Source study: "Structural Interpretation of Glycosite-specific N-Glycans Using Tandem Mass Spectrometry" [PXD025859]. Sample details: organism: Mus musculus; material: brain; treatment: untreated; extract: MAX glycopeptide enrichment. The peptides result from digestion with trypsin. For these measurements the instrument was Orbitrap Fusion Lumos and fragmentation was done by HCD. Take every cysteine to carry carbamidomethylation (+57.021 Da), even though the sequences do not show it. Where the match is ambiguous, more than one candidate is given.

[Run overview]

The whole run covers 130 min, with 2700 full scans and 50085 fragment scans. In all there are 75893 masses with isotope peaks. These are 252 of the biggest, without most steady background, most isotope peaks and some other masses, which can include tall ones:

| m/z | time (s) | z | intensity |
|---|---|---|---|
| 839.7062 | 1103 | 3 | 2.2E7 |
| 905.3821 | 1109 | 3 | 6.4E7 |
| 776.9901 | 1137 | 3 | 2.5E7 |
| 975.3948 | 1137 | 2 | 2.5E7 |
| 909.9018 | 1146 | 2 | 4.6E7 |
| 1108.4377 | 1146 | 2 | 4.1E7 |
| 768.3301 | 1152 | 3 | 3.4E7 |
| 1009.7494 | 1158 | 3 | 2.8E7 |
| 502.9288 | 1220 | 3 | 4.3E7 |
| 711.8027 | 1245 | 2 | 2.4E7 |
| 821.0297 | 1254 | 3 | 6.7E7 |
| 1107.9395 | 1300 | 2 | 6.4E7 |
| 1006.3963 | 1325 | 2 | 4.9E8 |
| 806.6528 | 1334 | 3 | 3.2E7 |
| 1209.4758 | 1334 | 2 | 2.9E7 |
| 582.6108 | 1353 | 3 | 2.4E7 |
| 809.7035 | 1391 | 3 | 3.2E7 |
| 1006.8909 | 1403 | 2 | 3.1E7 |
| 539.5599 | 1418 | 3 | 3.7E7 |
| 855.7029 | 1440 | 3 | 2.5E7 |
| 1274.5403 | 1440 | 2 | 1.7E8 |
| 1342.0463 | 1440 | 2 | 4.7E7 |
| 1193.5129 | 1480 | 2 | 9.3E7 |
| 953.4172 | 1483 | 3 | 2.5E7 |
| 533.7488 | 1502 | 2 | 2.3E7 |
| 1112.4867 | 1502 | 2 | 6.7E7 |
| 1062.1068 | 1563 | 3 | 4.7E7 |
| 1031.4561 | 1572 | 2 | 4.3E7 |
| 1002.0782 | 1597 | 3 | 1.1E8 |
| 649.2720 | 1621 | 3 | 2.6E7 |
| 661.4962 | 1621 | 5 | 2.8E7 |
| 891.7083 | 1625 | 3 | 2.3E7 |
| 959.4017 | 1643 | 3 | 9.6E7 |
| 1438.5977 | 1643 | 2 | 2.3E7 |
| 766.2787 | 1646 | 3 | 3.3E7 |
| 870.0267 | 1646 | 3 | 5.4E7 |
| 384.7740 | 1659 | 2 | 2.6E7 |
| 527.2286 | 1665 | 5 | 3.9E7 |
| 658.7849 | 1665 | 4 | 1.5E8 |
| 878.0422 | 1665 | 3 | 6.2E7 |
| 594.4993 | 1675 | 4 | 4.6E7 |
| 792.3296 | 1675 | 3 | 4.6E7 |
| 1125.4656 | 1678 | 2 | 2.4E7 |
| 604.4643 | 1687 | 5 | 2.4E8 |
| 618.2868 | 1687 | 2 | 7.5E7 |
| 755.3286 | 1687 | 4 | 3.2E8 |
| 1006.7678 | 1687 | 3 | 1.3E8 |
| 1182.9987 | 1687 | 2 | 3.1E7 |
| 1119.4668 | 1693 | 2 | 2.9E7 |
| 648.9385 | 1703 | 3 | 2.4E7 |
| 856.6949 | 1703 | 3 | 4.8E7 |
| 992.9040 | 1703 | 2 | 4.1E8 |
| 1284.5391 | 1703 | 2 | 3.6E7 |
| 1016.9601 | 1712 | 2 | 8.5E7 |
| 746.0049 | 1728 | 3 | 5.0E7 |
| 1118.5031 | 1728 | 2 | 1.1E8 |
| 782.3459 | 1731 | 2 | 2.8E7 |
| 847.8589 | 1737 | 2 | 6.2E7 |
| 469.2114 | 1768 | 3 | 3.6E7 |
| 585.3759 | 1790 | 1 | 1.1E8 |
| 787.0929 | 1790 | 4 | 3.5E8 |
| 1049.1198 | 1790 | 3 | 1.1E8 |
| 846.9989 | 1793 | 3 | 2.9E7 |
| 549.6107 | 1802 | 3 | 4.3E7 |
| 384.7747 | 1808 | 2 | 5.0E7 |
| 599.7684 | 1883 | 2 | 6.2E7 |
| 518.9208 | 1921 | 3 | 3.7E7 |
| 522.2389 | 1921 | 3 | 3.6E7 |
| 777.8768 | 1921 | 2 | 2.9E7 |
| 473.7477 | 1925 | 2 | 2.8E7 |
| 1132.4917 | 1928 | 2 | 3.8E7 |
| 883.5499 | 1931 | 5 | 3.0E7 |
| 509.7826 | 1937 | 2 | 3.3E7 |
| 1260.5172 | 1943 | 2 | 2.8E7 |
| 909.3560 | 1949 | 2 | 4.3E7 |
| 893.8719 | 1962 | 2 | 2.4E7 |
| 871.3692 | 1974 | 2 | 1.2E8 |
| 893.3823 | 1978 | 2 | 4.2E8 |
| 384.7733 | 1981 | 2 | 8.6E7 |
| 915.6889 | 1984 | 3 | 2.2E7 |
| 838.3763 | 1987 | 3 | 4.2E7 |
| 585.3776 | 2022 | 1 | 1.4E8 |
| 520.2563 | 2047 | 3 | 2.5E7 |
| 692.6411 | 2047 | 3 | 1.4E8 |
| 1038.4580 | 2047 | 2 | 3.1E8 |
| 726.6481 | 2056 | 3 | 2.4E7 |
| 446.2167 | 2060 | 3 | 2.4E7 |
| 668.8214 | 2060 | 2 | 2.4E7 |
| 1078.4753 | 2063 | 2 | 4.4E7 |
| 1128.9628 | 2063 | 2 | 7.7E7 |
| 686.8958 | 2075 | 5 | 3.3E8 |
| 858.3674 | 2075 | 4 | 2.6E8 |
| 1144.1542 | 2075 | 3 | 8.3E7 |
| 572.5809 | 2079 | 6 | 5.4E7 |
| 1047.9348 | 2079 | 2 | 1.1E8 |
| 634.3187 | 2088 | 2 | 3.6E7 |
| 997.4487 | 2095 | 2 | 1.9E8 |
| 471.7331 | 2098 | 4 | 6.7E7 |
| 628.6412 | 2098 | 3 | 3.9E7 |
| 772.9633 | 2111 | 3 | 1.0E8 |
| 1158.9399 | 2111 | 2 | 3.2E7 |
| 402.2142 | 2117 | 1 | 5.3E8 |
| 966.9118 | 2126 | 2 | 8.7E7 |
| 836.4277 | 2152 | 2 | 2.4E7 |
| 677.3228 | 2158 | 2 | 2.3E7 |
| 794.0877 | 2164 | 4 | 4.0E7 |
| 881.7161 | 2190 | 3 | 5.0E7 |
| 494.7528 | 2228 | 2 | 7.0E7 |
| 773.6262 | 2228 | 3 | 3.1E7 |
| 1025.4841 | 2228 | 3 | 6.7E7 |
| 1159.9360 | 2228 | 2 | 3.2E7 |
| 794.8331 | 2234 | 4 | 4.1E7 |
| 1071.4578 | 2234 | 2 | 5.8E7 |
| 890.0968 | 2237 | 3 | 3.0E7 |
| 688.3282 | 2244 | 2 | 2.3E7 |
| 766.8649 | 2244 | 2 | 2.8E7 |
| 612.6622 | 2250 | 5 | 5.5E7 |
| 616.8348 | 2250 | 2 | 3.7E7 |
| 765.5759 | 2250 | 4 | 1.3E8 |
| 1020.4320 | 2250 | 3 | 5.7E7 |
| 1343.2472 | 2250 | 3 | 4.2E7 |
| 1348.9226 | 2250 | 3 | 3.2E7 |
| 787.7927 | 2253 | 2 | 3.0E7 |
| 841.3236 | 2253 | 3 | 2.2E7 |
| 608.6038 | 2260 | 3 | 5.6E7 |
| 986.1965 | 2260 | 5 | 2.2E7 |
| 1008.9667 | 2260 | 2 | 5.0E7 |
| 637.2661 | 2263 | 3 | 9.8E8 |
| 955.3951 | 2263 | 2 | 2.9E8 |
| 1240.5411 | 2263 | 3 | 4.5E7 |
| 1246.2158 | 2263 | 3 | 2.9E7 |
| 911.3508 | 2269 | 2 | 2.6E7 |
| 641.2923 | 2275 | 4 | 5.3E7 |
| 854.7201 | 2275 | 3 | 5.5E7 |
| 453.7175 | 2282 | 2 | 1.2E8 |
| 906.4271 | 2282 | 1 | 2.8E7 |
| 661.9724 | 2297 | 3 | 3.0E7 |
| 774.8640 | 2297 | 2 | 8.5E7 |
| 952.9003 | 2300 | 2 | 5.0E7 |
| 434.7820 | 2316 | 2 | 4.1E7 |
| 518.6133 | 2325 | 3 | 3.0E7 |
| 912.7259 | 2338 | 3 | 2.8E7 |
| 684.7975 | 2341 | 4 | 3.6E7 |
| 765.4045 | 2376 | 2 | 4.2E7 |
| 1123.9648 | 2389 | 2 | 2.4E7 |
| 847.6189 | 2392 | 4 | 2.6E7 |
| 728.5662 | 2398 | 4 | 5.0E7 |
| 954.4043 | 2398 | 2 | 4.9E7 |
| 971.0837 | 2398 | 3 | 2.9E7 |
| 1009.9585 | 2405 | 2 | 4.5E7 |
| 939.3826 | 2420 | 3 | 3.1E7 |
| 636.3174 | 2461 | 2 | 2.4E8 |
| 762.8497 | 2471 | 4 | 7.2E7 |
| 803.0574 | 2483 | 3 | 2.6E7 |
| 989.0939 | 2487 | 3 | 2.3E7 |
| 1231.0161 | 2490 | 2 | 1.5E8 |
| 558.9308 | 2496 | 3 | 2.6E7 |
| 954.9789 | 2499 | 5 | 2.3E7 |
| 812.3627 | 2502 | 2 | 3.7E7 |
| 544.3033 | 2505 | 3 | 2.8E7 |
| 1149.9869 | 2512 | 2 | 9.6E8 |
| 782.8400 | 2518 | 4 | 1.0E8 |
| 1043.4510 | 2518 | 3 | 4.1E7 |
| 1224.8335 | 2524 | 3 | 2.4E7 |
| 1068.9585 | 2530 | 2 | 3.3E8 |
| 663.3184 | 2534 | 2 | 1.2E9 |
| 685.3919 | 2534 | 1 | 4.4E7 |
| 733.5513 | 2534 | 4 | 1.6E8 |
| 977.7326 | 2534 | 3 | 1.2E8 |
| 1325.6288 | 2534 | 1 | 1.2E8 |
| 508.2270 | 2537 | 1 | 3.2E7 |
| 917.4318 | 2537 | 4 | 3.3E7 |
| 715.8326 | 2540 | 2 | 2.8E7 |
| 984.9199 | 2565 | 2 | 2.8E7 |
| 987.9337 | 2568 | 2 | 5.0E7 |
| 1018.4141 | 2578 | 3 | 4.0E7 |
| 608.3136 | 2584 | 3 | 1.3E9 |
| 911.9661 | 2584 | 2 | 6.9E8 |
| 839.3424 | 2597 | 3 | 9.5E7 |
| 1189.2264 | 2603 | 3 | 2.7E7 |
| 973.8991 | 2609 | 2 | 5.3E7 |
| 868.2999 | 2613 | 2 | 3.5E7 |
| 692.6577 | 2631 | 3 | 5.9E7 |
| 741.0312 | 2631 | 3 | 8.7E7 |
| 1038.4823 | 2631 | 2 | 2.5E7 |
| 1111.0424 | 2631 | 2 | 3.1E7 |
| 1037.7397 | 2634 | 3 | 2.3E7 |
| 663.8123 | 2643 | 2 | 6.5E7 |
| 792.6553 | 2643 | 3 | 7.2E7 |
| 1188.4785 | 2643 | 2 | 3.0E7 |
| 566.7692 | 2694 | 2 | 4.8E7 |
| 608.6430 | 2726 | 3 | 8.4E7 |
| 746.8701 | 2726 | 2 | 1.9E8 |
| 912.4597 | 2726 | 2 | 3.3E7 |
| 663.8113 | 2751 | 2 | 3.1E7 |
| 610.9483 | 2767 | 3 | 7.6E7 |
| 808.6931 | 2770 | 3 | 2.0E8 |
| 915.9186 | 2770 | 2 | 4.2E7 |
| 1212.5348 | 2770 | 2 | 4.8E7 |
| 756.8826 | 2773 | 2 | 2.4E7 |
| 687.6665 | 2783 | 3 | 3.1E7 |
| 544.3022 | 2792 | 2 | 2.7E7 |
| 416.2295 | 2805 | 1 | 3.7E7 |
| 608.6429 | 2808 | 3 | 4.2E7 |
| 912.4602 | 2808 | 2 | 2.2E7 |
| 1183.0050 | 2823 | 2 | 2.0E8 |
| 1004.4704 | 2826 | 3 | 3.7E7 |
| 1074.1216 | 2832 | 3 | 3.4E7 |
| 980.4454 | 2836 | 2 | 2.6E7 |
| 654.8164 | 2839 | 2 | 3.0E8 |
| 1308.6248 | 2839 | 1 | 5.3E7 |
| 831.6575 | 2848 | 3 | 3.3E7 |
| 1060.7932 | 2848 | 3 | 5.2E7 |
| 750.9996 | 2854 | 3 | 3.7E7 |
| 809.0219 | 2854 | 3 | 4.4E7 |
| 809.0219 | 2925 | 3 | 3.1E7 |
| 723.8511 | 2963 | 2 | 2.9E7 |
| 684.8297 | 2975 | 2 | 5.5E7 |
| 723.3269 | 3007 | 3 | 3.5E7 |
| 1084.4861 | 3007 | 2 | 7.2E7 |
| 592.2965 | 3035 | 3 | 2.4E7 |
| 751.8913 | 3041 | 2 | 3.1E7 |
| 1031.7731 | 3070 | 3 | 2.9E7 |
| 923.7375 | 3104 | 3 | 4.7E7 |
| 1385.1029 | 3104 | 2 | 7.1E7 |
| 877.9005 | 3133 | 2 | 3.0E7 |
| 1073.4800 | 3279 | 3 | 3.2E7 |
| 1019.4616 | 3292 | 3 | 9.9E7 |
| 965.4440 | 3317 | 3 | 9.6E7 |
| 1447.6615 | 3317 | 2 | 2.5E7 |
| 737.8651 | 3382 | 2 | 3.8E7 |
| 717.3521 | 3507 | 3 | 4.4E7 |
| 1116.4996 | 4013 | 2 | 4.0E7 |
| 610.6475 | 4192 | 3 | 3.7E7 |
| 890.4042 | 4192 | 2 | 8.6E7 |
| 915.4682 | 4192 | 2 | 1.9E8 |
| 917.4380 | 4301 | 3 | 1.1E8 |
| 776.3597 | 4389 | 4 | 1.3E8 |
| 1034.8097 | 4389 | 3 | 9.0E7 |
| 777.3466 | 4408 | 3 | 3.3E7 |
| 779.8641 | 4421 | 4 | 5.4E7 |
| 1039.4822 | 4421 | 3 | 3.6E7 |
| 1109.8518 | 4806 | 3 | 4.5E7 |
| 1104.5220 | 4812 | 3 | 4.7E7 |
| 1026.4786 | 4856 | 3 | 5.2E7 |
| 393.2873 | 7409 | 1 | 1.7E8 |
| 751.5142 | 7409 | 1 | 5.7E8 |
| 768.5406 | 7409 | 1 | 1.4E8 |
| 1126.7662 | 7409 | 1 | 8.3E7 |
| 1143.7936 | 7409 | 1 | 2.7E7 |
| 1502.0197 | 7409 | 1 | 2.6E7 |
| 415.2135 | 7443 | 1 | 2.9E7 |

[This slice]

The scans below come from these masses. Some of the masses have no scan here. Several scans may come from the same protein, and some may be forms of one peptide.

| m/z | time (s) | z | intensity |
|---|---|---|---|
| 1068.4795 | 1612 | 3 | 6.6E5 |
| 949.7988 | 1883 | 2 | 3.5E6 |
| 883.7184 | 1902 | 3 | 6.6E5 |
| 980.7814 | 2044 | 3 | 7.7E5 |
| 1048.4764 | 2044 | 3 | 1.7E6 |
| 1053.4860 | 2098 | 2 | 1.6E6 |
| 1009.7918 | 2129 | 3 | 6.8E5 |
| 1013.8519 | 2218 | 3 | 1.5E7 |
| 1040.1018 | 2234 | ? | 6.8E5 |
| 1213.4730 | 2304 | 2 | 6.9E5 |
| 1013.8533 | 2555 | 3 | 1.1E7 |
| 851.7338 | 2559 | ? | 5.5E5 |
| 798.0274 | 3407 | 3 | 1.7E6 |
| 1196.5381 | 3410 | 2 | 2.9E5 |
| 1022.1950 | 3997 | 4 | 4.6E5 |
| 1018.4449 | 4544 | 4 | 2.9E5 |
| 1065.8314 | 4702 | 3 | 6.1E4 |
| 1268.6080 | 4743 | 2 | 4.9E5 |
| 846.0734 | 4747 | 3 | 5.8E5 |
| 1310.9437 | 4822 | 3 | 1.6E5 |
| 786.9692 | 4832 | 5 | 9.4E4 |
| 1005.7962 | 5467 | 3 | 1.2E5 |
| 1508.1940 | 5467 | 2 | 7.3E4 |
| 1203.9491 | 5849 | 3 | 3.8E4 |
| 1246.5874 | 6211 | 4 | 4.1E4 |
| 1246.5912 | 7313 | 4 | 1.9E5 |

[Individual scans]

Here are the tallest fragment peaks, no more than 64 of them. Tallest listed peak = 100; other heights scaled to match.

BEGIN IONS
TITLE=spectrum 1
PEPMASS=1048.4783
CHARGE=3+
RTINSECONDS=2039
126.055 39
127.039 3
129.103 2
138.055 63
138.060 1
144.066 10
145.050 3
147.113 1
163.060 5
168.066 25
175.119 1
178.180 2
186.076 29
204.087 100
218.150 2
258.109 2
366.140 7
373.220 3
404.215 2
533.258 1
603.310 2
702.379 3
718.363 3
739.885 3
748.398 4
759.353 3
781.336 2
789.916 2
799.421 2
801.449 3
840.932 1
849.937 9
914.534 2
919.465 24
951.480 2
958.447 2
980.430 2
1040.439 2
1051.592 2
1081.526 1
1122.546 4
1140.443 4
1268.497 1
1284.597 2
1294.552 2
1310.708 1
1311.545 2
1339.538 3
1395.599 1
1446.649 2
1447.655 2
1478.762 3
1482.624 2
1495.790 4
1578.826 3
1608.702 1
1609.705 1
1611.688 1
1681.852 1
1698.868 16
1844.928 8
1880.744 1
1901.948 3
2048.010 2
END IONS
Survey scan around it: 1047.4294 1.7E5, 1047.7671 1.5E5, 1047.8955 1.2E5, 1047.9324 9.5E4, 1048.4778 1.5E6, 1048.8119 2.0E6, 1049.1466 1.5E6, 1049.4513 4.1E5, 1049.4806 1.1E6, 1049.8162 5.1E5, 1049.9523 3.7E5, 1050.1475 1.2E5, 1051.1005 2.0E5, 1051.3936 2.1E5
Proposed sequence: AN[Glycan:HexNAc5Hex3Fuc1]GTTHLVVTEPTR
Match confidence: fairly confident
Runners-up: none found
Explained peaks:
175.119	y1+
373.220	y3+
603.310	y5+
702.379	y6+
801.449	y7+
914.534	y8+
1051.592	y9+
1310.708	y12+
138.055	HexNAc fragment oxonium
144.066	HexNAc fragment oxonium
168.066	HexNAc-2H2O oxonium
186.076	HexNAc-H2O oxonium
204.087	HexNAc oxonium
366.140	HexHexNAc oxonium
748.398	Y0++
849.937	Y1++
951.480	Y2++
1495.790	Y0+
1698.868	Y1+
1844.928	Y1+Fuc+
1901.948	Y2+
2048.010	Y2+Fuc+

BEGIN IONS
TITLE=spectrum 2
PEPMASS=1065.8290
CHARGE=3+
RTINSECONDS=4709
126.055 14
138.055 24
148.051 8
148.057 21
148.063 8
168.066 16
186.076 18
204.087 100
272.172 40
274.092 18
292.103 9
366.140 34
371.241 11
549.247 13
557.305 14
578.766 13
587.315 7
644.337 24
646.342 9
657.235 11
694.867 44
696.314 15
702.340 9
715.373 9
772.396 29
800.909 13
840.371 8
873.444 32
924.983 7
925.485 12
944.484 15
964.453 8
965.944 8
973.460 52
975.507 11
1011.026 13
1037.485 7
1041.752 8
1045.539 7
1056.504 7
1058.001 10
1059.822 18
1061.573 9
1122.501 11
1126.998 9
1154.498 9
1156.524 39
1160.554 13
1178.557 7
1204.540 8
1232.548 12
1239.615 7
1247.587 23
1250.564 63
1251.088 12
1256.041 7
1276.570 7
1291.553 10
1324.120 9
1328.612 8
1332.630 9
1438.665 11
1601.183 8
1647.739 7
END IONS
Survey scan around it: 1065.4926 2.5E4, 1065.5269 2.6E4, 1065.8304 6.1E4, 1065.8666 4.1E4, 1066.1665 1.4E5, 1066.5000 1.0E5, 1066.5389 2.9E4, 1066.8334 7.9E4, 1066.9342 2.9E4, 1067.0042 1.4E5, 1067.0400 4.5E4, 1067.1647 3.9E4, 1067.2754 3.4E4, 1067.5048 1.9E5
Proposed sequence: SGAWFFGSGPQQPSQDGTLSDTATGAGSEVPR
Match confidence: confident
Runners-up: none found
Explained peaks:
272.172	y2+
371.241	y3+
587.315	y5+
644.337	y6+
715.373	y7+
772.396	y8+
873.444	y9+
944.484	y10+
1160.554	y12+
1247.587	y13+
973.460	y20++
1037.485	y21++
1178.557	y24++
1324.120	y27++
549.247	b5+
696.314	b6+
840.371	b8+
1122.501	b11+
1250.564	b12+
964.453	y20-H2O++
1232.548	b12-H2O+
1059.822	p-H2O+++

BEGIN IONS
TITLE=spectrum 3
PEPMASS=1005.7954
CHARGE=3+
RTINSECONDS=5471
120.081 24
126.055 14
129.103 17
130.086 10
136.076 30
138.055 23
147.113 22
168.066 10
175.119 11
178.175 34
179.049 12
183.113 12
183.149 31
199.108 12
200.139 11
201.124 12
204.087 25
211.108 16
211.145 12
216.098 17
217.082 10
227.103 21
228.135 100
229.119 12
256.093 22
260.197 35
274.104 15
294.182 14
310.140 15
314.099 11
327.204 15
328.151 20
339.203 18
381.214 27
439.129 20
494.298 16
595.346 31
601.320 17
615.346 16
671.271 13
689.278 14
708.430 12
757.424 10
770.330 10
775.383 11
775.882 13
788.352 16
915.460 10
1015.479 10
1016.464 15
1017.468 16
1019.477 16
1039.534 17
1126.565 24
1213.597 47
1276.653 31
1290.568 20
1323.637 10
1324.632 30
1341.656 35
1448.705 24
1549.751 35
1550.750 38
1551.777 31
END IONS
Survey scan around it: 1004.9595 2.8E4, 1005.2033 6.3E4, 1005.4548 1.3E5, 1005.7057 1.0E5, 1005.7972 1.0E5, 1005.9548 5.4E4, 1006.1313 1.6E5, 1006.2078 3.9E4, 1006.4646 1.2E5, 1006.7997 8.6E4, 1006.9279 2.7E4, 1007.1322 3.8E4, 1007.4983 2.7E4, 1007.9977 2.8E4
Proposed sequence: GSEYFCYDLSQNPIQSSSDEITLSFK
Match confidence: fairly confident
Runners-up: none found
Explained peaks:
147.113	y1+
294.182	y2+
381.214	y3+
494.298	y4+
595.346	y5+
708.430	y6+
1039.534	y9+
1126.565	y10+
1213.597	y11+
1341.656	y12+
274.104	b3+
129.103	y1-H2O+
130.086	y1-NH3+
1323.637	y12-H2O+
1324.632	y12-NH3+
256.093	b3-H2O+
339.203	internal PIQ
439.129	internal CYD
120.081	F immonium
136.076	Y immonium

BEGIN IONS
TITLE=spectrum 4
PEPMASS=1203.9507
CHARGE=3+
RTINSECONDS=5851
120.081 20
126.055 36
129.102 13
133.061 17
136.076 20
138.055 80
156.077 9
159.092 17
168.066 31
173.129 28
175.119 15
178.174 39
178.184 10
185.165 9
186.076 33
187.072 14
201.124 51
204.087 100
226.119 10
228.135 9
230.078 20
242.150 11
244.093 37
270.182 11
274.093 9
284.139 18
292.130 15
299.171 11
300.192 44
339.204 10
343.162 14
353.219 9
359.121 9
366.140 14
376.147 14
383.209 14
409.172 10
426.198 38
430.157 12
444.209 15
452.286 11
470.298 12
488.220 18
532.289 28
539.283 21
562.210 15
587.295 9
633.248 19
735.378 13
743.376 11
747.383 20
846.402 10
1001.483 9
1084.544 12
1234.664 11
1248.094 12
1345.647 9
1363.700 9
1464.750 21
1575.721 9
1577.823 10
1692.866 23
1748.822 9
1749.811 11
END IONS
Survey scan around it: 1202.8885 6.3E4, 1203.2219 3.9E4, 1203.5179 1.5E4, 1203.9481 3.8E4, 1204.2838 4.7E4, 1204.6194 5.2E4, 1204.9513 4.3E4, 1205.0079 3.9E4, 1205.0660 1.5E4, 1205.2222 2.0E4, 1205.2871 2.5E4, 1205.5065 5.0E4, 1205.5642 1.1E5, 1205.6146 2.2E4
Proposed sequence: SLVIGLQYAGIPSVNSLHSVYNFCDKPWVFAQ
Match confidence: tentative
Runners-up: none found
Explained peaks:
747.383	y6+
1248.094	y21++
201.124	b2+
300.192	b3+
470.298	b5+
452.286	b5-H2O+
173.129	a2+
120.081	F immonium
136.076	Y immonium
159.092	W immonium

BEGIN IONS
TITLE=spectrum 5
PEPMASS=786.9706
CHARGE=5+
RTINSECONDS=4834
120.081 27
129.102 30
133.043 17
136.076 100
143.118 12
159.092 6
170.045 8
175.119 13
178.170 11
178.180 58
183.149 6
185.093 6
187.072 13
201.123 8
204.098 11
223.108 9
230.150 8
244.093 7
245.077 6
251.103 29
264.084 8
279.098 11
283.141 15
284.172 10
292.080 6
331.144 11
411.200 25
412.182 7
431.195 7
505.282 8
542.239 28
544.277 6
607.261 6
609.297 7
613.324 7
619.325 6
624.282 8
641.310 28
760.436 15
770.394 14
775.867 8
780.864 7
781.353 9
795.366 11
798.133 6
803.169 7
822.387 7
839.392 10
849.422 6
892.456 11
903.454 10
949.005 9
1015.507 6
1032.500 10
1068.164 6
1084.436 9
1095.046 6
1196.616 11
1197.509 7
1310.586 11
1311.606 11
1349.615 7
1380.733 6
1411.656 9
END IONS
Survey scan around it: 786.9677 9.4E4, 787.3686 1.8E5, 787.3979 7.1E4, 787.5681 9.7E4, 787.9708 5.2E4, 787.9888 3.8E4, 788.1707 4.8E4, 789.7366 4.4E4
Proposed sequence: DYFGAHTYELLTKPGEFIHTNWTGHGGSVSSSSYNA
Match confidence: tentative
Runners-up: none found
Explained peaks:
204.098	y2+
279.098	b2+
1084.436	b9+
1197.509	b10+
1411.656	b12+
187.072	y2-NH3+
251.103	a2+
431.195	internal PGEF
544.277	internal PGEFI
120.081	F immonium
136.076	Y immonium
159.092	W immonium

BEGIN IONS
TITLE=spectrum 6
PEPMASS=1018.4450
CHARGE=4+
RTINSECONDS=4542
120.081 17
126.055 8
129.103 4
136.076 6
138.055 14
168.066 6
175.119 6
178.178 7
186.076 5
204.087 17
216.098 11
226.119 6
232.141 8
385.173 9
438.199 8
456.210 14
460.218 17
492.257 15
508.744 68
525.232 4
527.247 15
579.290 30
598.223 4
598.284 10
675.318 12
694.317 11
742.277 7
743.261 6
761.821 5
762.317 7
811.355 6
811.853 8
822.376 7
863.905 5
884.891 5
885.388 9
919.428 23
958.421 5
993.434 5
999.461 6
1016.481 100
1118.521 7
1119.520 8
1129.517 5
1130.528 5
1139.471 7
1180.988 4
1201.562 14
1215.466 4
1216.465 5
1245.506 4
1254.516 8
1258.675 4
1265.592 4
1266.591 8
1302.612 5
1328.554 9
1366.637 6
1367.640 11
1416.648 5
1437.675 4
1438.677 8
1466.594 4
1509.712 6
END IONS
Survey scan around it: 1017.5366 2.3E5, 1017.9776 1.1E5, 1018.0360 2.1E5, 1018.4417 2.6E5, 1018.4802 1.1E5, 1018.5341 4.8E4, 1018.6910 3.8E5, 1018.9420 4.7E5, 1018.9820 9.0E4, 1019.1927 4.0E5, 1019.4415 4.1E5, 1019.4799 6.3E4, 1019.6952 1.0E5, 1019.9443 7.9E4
Proposed sequence: DNSGSHGSPTSGMLHGVFFSCN[Deamidated]TEFNTGQPPQDSPYGR
Match confidence: fairly confident
Runners-up: DNSGSHGSPTSGMLHGVFFSCNTEFNTGQPPQDSPYGR via the M+1 peak (doubtful)
Explained peaks for the leading candidate:
175.119	y1+
232.141	y2+
492.257	y4+
579.290	y5+
694.317	y6+
822.376	y7+
919.428	y8+
460.218	y8++
1016.481	y9+
508.744	y9++
1201.562	y11+
1302.612	y12+
1416.648	y13+
598.223	b6+
742.277	b8+
1215.466	b13+
1328.554	b14+
761.821	b16++
811.355	b17++
884.891	b18++
958.421	b19++
1139.471	b22++
1254.516	b24++
999.461	y9-NH3+
993.434	b20-NH3++
1180.988	b23-H2O++
1245.506	b24-H2O++
216.098	internal NT
226.119	internal QP
438.199	internal PPQD
525.232	internal PPQDS
120.081	F immonium
136.076	Y immonium
762.317	b16++ M+1
811.853	b17++ M+1
885.388	b18++ M+1
1216.465	b13+ M+1

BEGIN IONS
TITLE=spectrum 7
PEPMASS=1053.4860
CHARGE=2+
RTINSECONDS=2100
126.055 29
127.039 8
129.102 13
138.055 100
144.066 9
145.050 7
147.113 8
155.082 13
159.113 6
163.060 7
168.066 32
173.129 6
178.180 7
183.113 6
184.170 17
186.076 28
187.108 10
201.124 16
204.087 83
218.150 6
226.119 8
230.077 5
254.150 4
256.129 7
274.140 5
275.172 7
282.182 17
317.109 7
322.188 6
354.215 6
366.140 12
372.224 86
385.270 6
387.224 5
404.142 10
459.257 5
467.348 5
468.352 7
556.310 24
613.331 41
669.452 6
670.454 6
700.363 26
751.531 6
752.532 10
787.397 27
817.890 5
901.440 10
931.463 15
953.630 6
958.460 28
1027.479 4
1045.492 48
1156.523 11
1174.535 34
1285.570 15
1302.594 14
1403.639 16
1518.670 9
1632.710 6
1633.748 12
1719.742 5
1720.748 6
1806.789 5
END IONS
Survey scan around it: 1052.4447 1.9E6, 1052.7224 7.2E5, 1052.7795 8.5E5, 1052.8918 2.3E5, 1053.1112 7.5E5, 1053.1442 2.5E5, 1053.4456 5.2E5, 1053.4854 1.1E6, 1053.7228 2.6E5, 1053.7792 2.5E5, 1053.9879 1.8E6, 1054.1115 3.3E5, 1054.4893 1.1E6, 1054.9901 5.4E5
Proposed sequence: LSVSSNDTQESGNSSGPSPGAK
Match confidence: confident
Runners-up: none found
Explained peaks:
147.113	y1+
218.150	y2+
275.172	y3+
372.224	y4+
459.257	y5+
556.310	y6+
613.331	y7+
700.363	y8+
787.397	y9+
901.440	y10+
958.460	y11+
1045.492	y12+
1174.535	y13+
1302.594	y14+
1403.639	y15+
1518.670	y16+
1632.710	y17+
1719.742	y18+
1806.789	y19+
201.124	b2+
387.224	b4+
129.102	y1-H2O+
354.215	y4-H2O+
1027.479	y12-H2O+
1156.523	y13-H2O+
1285.570	y14-NH3+
183.113	b2-H2O+
282.182	b3-H2O+
173.129	a2+
155.082	internal GP
159.113	internal SV-CO
187.108	internal SV
226.119	internal PGA
230.077	internal ND
256.129	internal SVS-H2O
274.140	internal SVS
317.109	internal SND
404.142	internal SSND
1720.748	y18+ M+1

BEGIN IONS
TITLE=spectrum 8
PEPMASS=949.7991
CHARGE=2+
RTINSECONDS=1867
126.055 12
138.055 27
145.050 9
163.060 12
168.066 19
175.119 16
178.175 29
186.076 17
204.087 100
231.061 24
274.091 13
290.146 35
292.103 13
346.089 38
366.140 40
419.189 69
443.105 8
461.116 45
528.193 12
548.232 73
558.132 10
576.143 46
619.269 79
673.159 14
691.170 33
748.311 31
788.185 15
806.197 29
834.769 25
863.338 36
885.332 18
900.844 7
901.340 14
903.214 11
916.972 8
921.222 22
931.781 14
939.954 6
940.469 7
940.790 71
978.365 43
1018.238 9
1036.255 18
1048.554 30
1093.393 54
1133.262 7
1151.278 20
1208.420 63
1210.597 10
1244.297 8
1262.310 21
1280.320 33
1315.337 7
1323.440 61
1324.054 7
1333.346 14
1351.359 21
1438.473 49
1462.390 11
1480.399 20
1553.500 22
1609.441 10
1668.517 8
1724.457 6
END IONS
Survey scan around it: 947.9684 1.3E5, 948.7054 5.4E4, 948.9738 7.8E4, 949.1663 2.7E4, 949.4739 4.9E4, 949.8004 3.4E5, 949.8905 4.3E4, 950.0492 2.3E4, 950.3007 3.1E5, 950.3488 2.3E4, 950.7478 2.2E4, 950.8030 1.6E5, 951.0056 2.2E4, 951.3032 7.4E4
Proposed sequence: DDDDDDDDDDEAEEDR
Match confidence: confident
Runners-up: none found
Explained peaks:
175.119	y1+
290.146	y2+
419.189	y3+
548.232	y4+
619.269	y5+
748.311	y6+
863.338	y7+
978.365	y8+
1093.393	y9+
1208.420	y10+
1323.440	y11+
1438.473	y12+
1553.500	y13+
1668.517	y14+
834.769	y14++
231.061	b2+
346.089	b3+
461.116	b4+
576.143	b5+
691.170	b6+
806.197	b7+
921.222	b8+
1036.255	b9+
1151.278	b10+
1280.320	b11+
1351.359	b12+
1480.399	b13+
1609.441	b14+
1724.457	b15+
443.105	b4-H2O+
558.132	b5-H2O+
673.159	b6-H2O+
788.185	b7-H2O+
903.214	b8-H2O+
1018.238	b9-H2O+
1133.262	b10-H2O+
1262.310	b11-H2O+
1333.346	b12-H2O+
1462.390	b13-H2O+
940.790	p-H2O++

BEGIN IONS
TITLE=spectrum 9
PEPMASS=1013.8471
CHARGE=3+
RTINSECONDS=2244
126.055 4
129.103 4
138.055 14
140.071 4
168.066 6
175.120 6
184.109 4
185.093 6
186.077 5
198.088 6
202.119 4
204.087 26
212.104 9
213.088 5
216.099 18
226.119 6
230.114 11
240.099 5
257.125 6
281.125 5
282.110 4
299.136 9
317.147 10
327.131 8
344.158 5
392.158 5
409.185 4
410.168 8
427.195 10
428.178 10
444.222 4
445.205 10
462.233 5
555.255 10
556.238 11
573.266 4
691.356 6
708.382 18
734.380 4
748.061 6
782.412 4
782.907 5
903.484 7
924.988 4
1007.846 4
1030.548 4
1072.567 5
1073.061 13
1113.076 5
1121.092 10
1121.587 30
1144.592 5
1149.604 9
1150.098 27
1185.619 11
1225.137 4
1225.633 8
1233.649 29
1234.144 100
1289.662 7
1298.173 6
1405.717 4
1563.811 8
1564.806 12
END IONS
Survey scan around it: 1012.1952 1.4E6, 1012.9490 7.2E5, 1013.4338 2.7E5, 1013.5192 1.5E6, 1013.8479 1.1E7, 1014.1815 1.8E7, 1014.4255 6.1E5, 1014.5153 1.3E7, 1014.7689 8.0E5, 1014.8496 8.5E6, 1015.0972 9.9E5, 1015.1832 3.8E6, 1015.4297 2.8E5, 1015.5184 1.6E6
Proposed sequence: QTSQQPAGPPAQQRPPPQ[Deamidated]GGPPQPGPGPQR
Match confidence: tentative
Runners-up: QTSQQPAGPPAQQ[Deamidated]RPPPQGGPPQPGPGPQR (doubtful); QTSQQPAGPPAQ[Deamidated]QRPPPQGGPPQPGPGPQR (doubtful)
Explained peaks for the leading candidate:
175.120	y1+
708.382	y7+
1030.548	y10+
1144.592	y12+
734.380	y15++
1564.806	y16+
782.907	y16++
924.988	y18++
1073.061	y21++
1121.587	y22++
1150.098	y23++
1185.619	y24++
1234.144	y25++
1298.173	y26++
1405.717	y28++
230.114	b2+
317.147	b3+
445.205	b4+
573.266	b5+
691.356	y7-NH3+
1113.076	y22-NH3++
1225.633	y25-NH3++
1289.662	y26-NH3++
212.104	b2-H2O+
213.088	b2-NH3+
299.136	b3-H2O+
427.195	b4-H2O+
428.178	b4-NH3+
555.255	b5-H2O+
556.238	b5-NH3+
202.119	a2+
1007.846	p-H2O+++
198.088	internal SQ-H2O
216.099	internal SQ
226.119	internal QP
257.125	internal QQ
344.158	internal SQQ

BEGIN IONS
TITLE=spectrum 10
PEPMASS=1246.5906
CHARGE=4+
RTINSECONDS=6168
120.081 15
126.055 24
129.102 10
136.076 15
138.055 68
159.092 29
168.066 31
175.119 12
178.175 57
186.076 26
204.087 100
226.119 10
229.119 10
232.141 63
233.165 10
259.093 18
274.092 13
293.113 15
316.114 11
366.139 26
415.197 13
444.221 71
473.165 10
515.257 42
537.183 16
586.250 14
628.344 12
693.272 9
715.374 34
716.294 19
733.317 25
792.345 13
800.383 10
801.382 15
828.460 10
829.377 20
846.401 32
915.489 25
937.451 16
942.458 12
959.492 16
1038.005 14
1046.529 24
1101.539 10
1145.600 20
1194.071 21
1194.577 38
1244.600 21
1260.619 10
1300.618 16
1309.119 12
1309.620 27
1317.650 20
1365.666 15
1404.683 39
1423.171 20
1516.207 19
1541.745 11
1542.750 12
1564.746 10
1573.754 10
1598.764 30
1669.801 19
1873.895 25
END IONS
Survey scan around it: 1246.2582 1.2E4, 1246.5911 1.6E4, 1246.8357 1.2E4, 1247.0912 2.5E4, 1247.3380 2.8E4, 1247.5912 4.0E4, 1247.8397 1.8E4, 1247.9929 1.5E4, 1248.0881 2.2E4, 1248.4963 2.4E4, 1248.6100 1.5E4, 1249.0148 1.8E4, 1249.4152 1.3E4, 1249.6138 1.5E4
Proposed sequence: none found

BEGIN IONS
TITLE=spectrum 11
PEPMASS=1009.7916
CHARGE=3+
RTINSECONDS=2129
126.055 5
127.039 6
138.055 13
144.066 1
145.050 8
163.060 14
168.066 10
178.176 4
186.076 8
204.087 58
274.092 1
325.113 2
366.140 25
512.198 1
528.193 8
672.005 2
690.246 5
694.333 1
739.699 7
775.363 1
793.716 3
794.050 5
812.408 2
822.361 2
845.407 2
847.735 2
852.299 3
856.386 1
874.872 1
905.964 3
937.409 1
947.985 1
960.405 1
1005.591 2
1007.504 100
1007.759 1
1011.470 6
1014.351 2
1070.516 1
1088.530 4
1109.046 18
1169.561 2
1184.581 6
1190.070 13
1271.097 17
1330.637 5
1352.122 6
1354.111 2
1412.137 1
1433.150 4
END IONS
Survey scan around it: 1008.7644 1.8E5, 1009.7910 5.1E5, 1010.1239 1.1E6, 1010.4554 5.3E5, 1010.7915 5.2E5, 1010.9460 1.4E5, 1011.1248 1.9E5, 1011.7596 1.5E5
Proposed sequence: no peptide assigned

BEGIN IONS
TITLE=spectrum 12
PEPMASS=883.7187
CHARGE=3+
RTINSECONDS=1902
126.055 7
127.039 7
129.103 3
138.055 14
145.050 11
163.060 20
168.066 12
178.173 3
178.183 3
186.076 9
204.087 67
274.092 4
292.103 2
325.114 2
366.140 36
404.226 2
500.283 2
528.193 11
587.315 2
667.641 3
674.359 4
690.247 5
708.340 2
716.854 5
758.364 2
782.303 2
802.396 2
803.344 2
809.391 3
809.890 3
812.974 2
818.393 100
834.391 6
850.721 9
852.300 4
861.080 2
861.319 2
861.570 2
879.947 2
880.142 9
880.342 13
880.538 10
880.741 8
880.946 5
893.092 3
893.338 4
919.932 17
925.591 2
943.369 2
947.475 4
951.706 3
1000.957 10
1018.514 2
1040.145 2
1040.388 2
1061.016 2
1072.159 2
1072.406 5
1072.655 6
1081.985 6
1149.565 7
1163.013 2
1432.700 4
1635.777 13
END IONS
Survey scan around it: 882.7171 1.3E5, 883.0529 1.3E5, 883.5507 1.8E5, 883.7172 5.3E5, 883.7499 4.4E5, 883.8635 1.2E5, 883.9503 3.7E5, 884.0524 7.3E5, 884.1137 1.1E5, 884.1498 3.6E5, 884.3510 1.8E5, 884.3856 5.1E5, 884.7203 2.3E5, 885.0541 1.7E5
Proposed sequence: ANQTALCGGGVQTR, glycosylated (about 1216 Da of glycan, composition uncertain)
Match confidence: fairly confident
Runners-up: none found
Explained peaks:
404.226	y3+
674.359	y7+
834.391	y8+
947.475	y9+
1018.514	y10+
138.055	HexNAc fragment oxonium
168.066	HexNAc-2H2O oxonium
186.076	HexNAc-H2O oxonium
204.087	HexNAc oxonium
366.140	HexHexNAc oxonium
528.193	Hex2HexNAc oxonium
667.641	Y3+++
716.854	Y0++
818.393	Y1++
919.932	Y2++
1000.957	Y3++
1081.985	Y4++
1163.013	Y5++
1432.700	Y0+
1635.777	Y1+

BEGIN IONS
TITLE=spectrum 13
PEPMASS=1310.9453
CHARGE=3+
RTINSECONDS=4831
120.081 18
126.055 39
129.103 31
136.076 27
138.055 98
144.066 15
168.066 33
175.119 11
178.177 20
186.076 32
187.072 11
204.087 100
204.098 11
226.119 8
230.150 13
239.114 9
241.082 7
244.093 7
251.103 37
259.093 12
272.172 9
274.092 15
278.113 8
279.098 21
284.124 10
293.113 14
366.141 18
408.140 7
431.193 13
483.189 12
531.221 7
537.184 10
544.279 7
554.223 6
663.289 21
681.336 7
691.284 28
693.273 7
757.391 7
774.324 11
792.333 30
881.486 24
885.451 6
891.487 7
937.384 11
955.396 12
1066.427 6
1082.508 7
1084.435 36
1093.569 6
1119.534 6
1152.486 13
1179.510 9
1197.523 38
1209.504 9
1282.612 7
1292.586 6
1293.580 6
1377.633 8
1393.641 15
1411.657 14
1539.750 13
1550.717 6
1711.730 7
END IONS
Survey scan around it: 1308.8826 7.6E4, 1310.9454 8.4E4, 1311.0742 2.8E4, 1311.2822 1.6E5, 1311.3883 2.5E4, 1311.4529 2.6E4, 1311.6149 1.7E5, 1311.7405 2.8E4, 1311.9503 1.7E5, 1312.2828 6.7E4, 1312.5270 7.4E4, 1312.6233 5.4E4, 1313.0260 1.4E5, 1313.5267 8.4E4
Proposed sequence: DYFGAHTYELLTKPGEFIHTNWTGHGGSVSSSSYNA
Match confidence: fairly confident
Runners-up: none found
Explained peaks:
204.098	y2+
1152.486	y12+
1209.504	y13+
1711.730	y17+
279.098	b2+
483.189	b4+
554.223	b5+
691.284	b6+
792.333	b7+
955.396	b8+
1084.435	b9+
1197.523	b10+
1411.657	b12+
1539.750	b13+
187.072	y2-NH3+
774.324	b7-H2O+
937.384	b8-H2O+
1066.427	b9-H2O+
1179.510	b10-H2O+
1292.586	b11-H2O+
1393.641	b12-H2O+
1550.717	b28-NH3++
251.103	a2+
663.289	a6+
284.124	internal PGE
431.193	internal PGEF
531.221	internal HTYE
544.279	internal PGEFI
681.336	internal PGEFIH
120.081	F immonium
136.076	Y immonium
1293.580	b11-H2O+ M+1

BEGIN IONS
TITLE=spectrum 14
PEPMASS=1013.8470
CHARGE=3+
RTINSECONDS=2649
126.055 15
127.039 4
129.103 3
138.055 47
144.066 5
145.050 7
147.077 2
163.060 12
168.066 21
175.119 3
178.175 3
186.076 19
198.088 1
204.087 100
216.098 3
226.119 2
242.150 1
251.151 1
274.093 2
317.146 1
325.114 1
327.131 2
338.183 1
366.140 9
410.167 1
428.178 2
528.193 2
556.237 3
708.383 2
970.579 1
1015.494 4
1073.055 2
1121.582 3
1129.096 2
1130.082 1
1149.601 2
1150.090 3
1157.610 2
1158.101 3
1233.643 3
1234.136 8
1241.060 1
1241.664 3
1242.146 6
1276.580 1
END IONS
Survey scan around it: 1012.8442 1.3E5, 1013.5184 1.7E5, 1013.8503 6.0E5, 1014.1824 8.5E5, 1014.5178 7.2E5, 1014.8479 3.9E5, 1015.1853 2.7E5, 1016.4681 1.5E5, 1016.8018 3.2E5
Proposed sequence: QTSQQPAGPPAQQRPPPQ[Deamidated]GGPPQPGPGPQR
Match confidence: doubtful
Runners-up: QTSQQPAGPPAQQ[Deamidated]RPPPQGGPPQPGPGPQR (doubtful); QTSQQPAGPPAQ[Deamidated]QRPPPQGGPPQPGPGPQR (doubtful); QTSQQPAGPPAQQRPPPQGGPPQ[Deamidated]PGPGPQR (doubtful)
Explained peaks for the leading candidate:
175.119	y1+
708.383	y7+
1073.055	y21++
1121.582	y22++
1150.090	y23++
1234.136	y25++
317.146	b3+
428.178	b4-NH3+
556.237	b5-NH3+

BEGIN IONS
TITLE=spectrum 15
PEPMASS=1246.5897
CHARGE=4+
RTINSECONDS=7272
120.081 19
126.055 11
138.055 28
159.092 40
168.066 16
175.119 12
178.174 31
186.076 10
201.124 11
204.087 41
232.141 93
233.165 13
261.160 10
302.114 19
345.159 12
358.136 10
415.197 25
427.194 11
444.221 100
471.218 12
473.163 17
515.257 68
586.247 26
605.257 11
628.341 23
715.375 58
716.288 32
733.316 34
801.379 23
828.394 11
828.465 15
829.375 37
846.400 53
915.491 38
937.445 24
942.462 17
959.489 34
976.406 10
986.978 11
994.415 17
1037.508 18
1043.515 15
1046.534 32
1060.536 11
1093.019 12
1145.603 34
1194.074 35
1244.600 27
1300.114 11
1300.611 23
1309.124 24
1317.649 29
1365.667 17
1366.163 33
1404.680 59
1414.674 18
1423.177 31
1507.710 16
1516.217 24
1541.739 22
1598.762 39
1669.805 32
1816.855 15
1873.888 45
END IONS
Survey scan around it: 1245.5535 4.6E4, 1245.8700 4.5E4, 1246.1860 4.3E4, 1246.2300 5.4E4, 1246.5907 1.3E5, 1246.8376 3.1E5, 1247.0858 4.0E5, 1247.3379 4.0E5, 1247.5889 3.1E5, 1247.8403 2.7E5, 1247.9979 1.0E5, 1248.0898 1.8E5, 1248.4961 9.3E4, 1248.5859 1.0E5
Proposed sequence: none found

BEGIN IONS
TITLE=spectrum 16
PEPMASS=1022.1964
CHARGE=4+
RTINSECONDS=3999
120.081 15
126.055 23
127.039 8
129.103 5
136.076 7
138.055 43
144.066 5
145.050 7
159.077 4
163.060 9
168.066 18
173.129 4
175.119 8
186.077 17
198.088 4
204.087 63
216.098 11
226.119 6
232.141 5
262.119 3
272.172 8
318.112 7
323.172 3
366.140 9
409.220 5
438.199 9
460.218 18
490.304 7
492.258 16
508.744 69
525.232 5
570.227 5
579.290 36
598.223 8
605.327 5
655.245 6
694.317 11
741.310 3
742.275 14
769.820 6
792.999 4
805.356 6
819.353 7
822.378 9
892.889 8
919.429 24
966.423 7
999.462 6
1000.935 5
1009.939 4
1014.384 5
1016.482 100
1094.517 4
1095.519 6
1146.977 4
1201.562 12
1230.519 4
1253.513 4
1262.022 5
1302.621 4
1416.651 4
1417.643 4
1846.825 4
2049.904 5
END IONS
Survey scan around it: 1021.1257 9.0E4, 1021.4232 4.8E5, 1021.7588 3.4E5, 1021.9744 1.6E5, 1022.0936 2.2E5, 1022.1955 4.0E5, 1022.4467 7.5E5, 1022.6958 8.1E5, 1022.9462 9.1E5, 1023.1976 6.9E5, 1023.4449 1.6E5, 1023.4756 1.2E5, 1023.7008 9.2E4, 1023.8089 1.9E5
Compared with scan 6, this peptide measures about 15.01 Da heavier. Recurring here: scan 6's y7+, y8+, y8++, y9+, y9++, y11+, y12+ and y13+. Moved by the same mass, divided by the ion's charge: scan 6's b22++ to 1146.977, b24++ to 1262.022.
Proposed sequence: DNSGSHGSPTSGM[Oxidation]LHGVFFSCNTEFNTGQPPQDSPYGR
Match confidence: confident
Runners-up: none found
Explained peaks:
175.119	y1+
232.141	y2+
492.258	y4+
579.290	y5+
694.317	y6+
822.378	y7+
919.429	y8+
460.218	y8++
1016.482	y9+
508.744	y9++
1201.562	y11+
1302.621	y12+
1416.651	y13+
598.223	b6+
655.245	b7+
742.275	b8+
741.310	b15++
769.820	b16++
819.353	b17++
892.889	b18++
966.423	b19++
1009.939	b20++
1146.977	b22++
1262.022	b24++
805.356	y7-NH3+
999.462	y9-NH3+
1000.935	b20-H2O++
1253.513	b24-NH3++
570.227	a6+
159.077	internal TG
198.088	internal NT-H2O
216.098	internal NT
226.119	internal QP
262.119	internal FN
323.172	internal QPP
438.199	internal PPQD
525.232	internal PPQDS
120.081	F immonium
136.076	Y immonium
1417.643	y13+ M+1

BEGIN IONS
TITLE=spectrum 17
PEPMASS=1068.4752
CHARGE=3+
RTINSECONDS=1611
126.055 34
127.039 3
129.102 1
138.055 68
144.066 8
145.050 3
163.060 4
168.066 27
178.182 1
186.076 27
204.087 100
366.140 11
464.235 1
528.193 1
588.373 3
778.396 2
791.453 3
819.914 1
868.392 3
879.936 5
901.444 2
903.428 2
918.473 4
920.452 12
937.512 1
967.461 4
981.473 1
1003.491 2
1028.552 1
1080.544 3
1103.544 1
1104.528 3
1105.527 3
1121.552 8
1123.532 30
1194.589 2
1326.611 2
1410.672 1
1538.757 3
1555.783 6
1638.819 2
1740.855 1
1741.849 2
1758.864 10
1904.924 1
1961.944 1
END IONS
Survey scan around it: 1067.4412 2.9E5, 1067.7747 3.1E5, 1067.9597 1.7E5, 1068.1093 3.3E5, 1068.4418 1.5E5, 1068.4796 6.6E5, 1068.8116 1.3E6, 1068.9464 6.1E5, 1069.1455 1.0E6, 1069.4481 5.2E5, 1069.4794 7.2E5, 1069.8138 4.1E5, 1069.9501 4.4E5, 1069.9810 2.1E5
Proposed sequence: TSSQNNVHVLNTN[Glycan:HexNAc5Hex3Fuc1]K
Match confidence: fairly confident
Runners-up: none found
Explained peaks:
868.392	b8+
967.461	b9+
1080.544	b10+
1194.589	b11+
129.102	y1-H2O+
138.055	HexNAc fragment oxonium
144.066	HexNAc fragment oxonium
168.066	HexNAc-2H2O oxonium
186.076	HexNAc-H2O oxonium
204.087	HexNAc oxonium
366.140	HexHexNAc oxonium
528.193	Hex2HexNAc oxonium
778.396	Y0++
879.936	Y1++
981.473	Y2++
1555.783	Y0+
1758.864	Y1+
1904.924	Y1+Fuc+
1961.944	Y2+

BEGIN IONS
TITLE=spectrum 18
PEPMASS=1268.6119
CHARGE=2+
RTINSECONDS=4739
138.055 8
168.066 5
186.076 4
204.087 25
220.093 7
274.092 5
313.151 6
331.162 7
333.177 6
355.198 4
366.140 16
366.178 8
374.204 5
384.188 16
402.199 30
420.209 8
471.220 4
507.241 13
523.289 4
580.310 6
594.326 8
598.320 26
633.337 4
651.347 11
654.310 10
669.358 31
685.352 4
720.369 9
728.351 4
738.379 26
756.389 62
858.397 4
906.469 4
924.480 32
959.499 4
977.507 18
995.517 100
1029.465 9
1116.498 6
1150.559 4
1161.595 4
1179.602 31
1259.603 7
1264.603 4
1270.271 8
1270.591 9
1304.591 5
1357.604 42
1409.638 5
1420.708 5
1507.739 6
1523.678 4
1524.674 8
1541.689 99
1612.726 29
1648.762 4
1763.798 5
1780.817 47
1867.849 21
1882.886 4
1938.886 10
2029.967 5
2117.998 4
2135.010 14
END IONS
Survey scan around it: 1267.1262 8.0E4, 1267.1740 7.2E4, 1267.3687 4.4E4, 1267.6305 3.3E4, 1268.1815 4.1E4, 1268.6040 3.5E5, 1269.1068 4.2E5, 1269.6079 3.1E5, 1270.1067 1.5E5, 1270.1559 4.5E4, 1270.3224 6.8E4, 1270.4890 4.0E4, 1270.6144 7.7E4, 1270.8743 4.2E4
Proposed sequence: ASTAAPVASPAAPSPGSSGGGGFFSSLSN
Match confidence: confident
Runners-up: none found
Explained peaks:
220.093	y2+
333.177	y3+
420.209	y4+
507.241	y5+
654.310	y6+
858.397	y8+
1029.465	y11+
1116.498	y12+
1357.604	y15+
1541.689	y17+
1612.726	y18+
1780.817	y20+
1867.849	y21+
1938.886	y22+
2135.010	y24+
331.162	b4+
402.199	b5+
598.320	b7+
669.358	b8+
756.389	b9+
924.480	b11+
995.517	b12+
1179.602	b14+
1420.708	b17+
1507.739	b18+
1882.886	b23+
2029.967	b24+
1523.678	y17-H2O+
1524.674	y17-NH3+
1763.798	y20-NH3+
2117.998	y24-NH3+
313.151	b4-H2O+
384.188	b5-H2O+
580.310	b7-H2O+
651.347	b8-H2O+
738.379	b9-H2O+
906.469	b11-H2O+
977.507	b12-H2O+
1161.595	b14-H2O+
374.204	a5+
1259.603	p-H2O++
355.198	internal PVAS
523.289	internal PVASPA

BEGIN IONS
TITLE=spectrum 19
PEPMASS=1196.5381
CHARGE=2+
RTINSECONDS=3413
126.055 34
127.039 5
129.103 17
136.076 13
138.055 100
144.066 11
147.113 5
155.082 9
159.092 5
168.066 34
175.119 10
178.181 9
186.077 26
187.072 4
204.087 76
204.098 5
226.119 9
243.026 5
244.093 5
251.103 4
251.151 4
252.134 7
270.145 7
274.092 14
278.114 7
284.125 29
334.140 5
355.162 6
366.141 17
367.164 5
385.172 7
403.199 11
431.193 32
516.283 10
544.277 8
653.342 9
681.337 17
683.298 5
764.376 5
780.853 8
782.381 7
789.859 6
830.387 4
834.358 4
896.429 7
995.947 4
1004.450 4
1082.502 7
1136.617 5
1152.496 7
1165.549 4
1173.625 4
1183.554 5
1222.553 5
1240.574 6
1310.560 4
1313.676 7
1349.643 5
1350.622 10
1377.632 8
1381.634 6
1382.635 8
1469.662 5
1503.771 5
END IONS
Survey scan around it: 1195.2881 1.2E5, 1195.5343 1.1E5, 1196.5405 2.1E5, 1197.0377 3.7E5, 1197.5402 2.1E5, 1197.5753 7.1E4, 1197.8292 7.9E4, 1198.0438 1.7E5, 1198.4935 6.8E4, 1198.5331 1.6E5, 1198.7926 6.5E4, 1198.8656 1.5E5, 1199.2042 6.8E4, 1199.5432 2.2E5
Proposed sequence: PGEFIHTNWTGHGGSVSSSSYNA
Match confidence: confident
Runners-up: none found
Explained peaks:
204.098	y2+
367.164	y3+
1152.496	y12+
1310.560	y14+
155.082	b2+
284.125	b3+
431.193	b4+
544.277	b5+
681.337	b6+
782.381	b7+
896.429	b8+
1082.502	b9+
1183.554	b10+
1240.574	b11+
1377.632	b12+
789.859	b15++
187.072	y2-NH3+
764.376	b7-H2O+
1165.549	b10-H2O+
780.853	b15-H2O++
830.387	b16-H2O++
1004.450	b20-H2O++
403.199	a4+
516.283	a5+
653.342	a6+
1349.643	a12+
334.140	internal GEF
136.076	Y immonium
159.092	W immonium

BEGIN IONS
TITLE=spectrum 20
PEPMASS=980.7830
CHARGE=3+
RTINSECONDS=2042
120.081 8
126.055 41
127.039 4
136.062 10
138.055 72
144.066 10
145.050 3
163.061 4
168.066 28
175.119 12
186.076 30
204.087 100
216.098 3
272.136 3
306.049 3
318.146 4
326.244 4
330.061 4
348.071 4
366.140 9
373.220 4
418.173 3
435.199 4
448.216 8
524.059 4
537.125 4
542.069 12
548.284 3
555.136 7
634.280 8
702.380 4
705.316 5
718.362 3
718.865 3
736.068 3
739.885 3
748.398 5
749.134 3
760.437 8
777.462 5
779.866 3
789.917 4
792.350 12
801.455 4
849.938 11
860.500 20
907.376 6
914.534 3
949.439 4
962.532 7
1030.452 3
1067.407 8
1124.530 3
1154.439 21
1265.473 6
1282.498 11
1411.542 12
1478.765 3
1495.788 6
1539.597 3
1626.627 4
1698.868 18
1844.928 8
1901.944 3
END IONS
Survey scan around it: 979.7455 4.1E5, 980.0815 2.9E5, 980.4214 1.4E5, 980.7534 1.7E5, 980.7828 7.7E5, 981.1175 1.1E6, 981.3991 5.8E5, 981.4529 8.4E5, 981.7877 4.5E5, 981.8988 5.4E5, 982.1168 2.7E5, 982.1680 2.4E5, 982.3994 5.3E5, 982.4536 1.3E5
Proposed sequence: AN[Glycan:HexNAc4Hex3Fuc1]GTTHLVVTEPTR
Match confidence: fairly confident
Runners-up: none found
Explained peaks:
175.119	y1+
373.220	y3+
702.380	y6+
801.455	y7+
914.534	y8+
138.055	HexNAc fragment oxonium
144.066	HexNAc fragment oxonium
168.066	HexNAc-2H2O oxonium
186.076	HexNAc-H2O oxonium
204.087	HexNAc oxonium
366.140	HexHexNAc oxonium
748.398	Y0++
849.938	Y1++
1495.788	Y0+
1698.868	Y1+
1844.928	Y1+Fuc+
1901.944	Y2+

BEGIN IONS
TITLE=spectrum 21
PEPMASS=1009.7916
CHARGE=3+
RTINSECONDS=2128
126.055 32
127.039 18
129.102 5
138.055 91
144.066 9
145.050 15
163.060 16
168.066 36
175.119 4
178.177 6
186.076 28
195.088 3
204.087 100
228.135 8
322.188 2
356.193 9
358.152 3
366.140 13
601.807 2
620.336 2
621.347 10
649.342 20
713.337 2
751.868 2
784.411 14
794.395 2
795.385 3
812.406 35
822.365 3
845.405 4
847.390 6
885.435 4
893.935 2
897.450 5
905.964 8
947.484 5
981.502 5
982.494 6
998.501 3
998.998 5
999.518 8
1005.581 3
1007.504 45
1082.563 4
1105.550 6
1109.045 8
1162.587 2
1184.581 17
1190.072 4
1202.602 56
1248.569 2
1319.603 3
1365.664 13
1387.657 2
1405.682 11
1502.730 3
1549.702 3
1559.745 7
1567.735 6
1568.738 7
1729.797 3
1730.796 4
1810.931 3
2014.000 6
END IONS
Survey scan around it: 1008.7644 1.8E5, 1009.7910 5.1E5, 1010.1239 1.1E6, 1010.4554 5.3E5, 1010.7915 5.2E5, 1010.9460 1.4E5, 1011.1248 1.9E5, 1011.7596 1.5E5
Proposed sequence: VQQVGHYPPAN[Glycan:HexNAc2Hex5]SSLASR
Match confidence: fairly confident
Runners-up: none found
Explained peaks:
175.119	y1+
620.336	y6+
999.518	y10+
1162.587	y11+
228.135	b2+
356.193	b3+
649.342	b6+
812.406	b7+
1365.664	b13+
885.435	y9-NH3+
982.494	y10-NH3+
794.395	b7-H2O+
795.385	b7-NH3+
621.347	a6+
784.411	a7+
138.055	HexNAc fragment oxonium
144.066	HexNAc fragment oxonium
168.066	HexNAc-2H2O oxonium
186.076	HexNAc-H2O oxonium
204.087	HexNAc oxonium
366.140	HexHexNAc oxonium
905.964	Y0++
1007.504	Y1++
1109.045	Y2++
1190.072	Y3++
1810.931	Y0+
2014.000	Y1+
195.088	internal GH
358.152	internal GHY

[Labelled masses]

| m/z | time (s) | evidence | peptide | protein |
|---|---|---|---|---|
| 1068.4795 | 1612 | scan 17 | TSSQNNVHVLNTN[Glycan:HexNAc5Hex3Fuc1]K | Cntn3 |
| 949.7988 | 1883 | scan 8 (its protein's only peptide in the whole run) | DDDDDDDDDDEAEEDR | Hax1 (rests on one peptide) |
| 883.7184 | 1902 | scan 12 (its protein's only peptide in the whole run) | ANQTALCGGGVQTR carrying about 1216 Da of N-glycan of unsettled composition | Thsd7a (rests on one peptide) |
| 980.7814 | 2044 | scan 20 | AN[Glycan:HexNAc4Hex3Fuc1]GTTHLVVTEPTR | Cntn3 |
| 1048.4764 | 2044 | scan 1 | AN[Glycan:HexNAc5Hex3Fuc1]GTTHLVVTEPTR | Cntn3 |
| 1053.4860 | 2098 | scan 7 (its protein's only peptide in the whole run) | LSVSSNDTQESGNSSGPSPGAK | Arfgef1 (rests on one peptide) |
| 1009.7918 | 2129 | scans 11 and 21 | VQQVGHYPPAN[Glycan:HexNAc2Hex5]SSLASR | Tmem132a |
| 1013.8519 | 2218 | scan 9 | QTSQQPAGPPAQQRPPPQ[Deamidated]GGPPQPGPGPQR (site uncertain) | Syn1 |
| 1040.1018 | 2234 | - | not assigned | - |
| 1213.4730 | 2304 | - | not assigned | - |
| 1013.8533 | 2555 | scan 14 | QTSQQPAGPPAQQRPPPQ[Deamidated]GGPPQPGPGPQR (only a guess) | Syn1, if the peptide is right |
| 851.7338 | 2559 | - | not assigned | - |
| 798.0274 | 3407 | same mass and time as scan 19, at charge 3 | PGEFIHTNWTGHGGSVSSSSYNA | Pgd |
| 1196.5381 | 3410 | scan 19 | PGEFIHTNWTGHGGSVSSSSYNA | Pgd |
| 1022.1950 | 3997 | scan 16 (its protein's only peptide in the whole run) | DNSGSHGSPTSGM[Oxidation]LHGVFFSCNTEFNTGQPPQDSPYGR | Phyhip (rests on one peptide) |
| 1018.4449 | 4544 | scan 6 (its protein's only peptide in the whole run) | DNSGSHGSPTSGMLHGVFFSCN[Deamidated]TEFNTGQPPQDSPYGR | Phyhip (rests on one peptide) |
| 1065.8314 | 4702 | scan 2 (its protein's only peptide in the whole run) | SGAWFFGSGPQQPSQDGTLSDTATGAGSEVPR | Rims1 (rests on one peptide) |
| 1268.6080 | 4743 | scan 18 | ASTAAPVASPAAPSPGSSGGGGFFSSLSN | Syn1 |
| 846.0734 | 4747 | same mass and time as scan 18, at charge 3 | ASTAAPVASPAAPSPGSSGGGGFFSSLSN | Syn1 |
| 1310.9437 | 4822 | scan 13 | DYFGAHTYELLTKPGEFIHTNWTGHGGSVSSSSYNA | Pgd |
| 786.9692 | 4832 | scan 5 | DYFGAHTYELLTKPGEFIHTNWTGHGGSVSSSSYNA (uncertain) | Pgd, if the peptide is right |
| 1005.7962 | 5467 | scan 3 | GSEYFCYDLSQNPIQSSSDEITLSFK | Nrxn1 |
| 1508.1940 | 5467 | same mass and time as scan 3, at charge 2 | GSEYFCYDLSQNPIQSSSDEITLSFK | Nrxn1 |
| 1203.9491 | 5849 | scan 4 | SLVIGLQYAGIPSVNSLHSVYNFCDKPWVFAQ (uncertain) | Syn1, if the peptide is right |
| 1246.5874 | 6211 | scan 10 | not assigned | - |
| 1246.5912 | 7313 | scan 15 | not assigned | - |

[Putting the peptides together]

- Scans 1, 17 and 20: 2 peptides of Contactin-3 (Cntn3, Q07409). These scans cover residues 488-501 and 944-957 of its 1028 residues.
- Scans 9 and 18: 2 peptides of Synapsin-1 (Syn1, O88935). These scans cover residues 54-82 and 447-476 of its 706 residues. Scans 4 and 14 may belong here too.
- Scans 13 and 19: 2 peptides of 6-phosphogluconate dehydrogenase, decarboxylating (Pgd, Q9DCD0). These scans cover residues 448-483 of its 483 residues. Scan 5 may belong here too.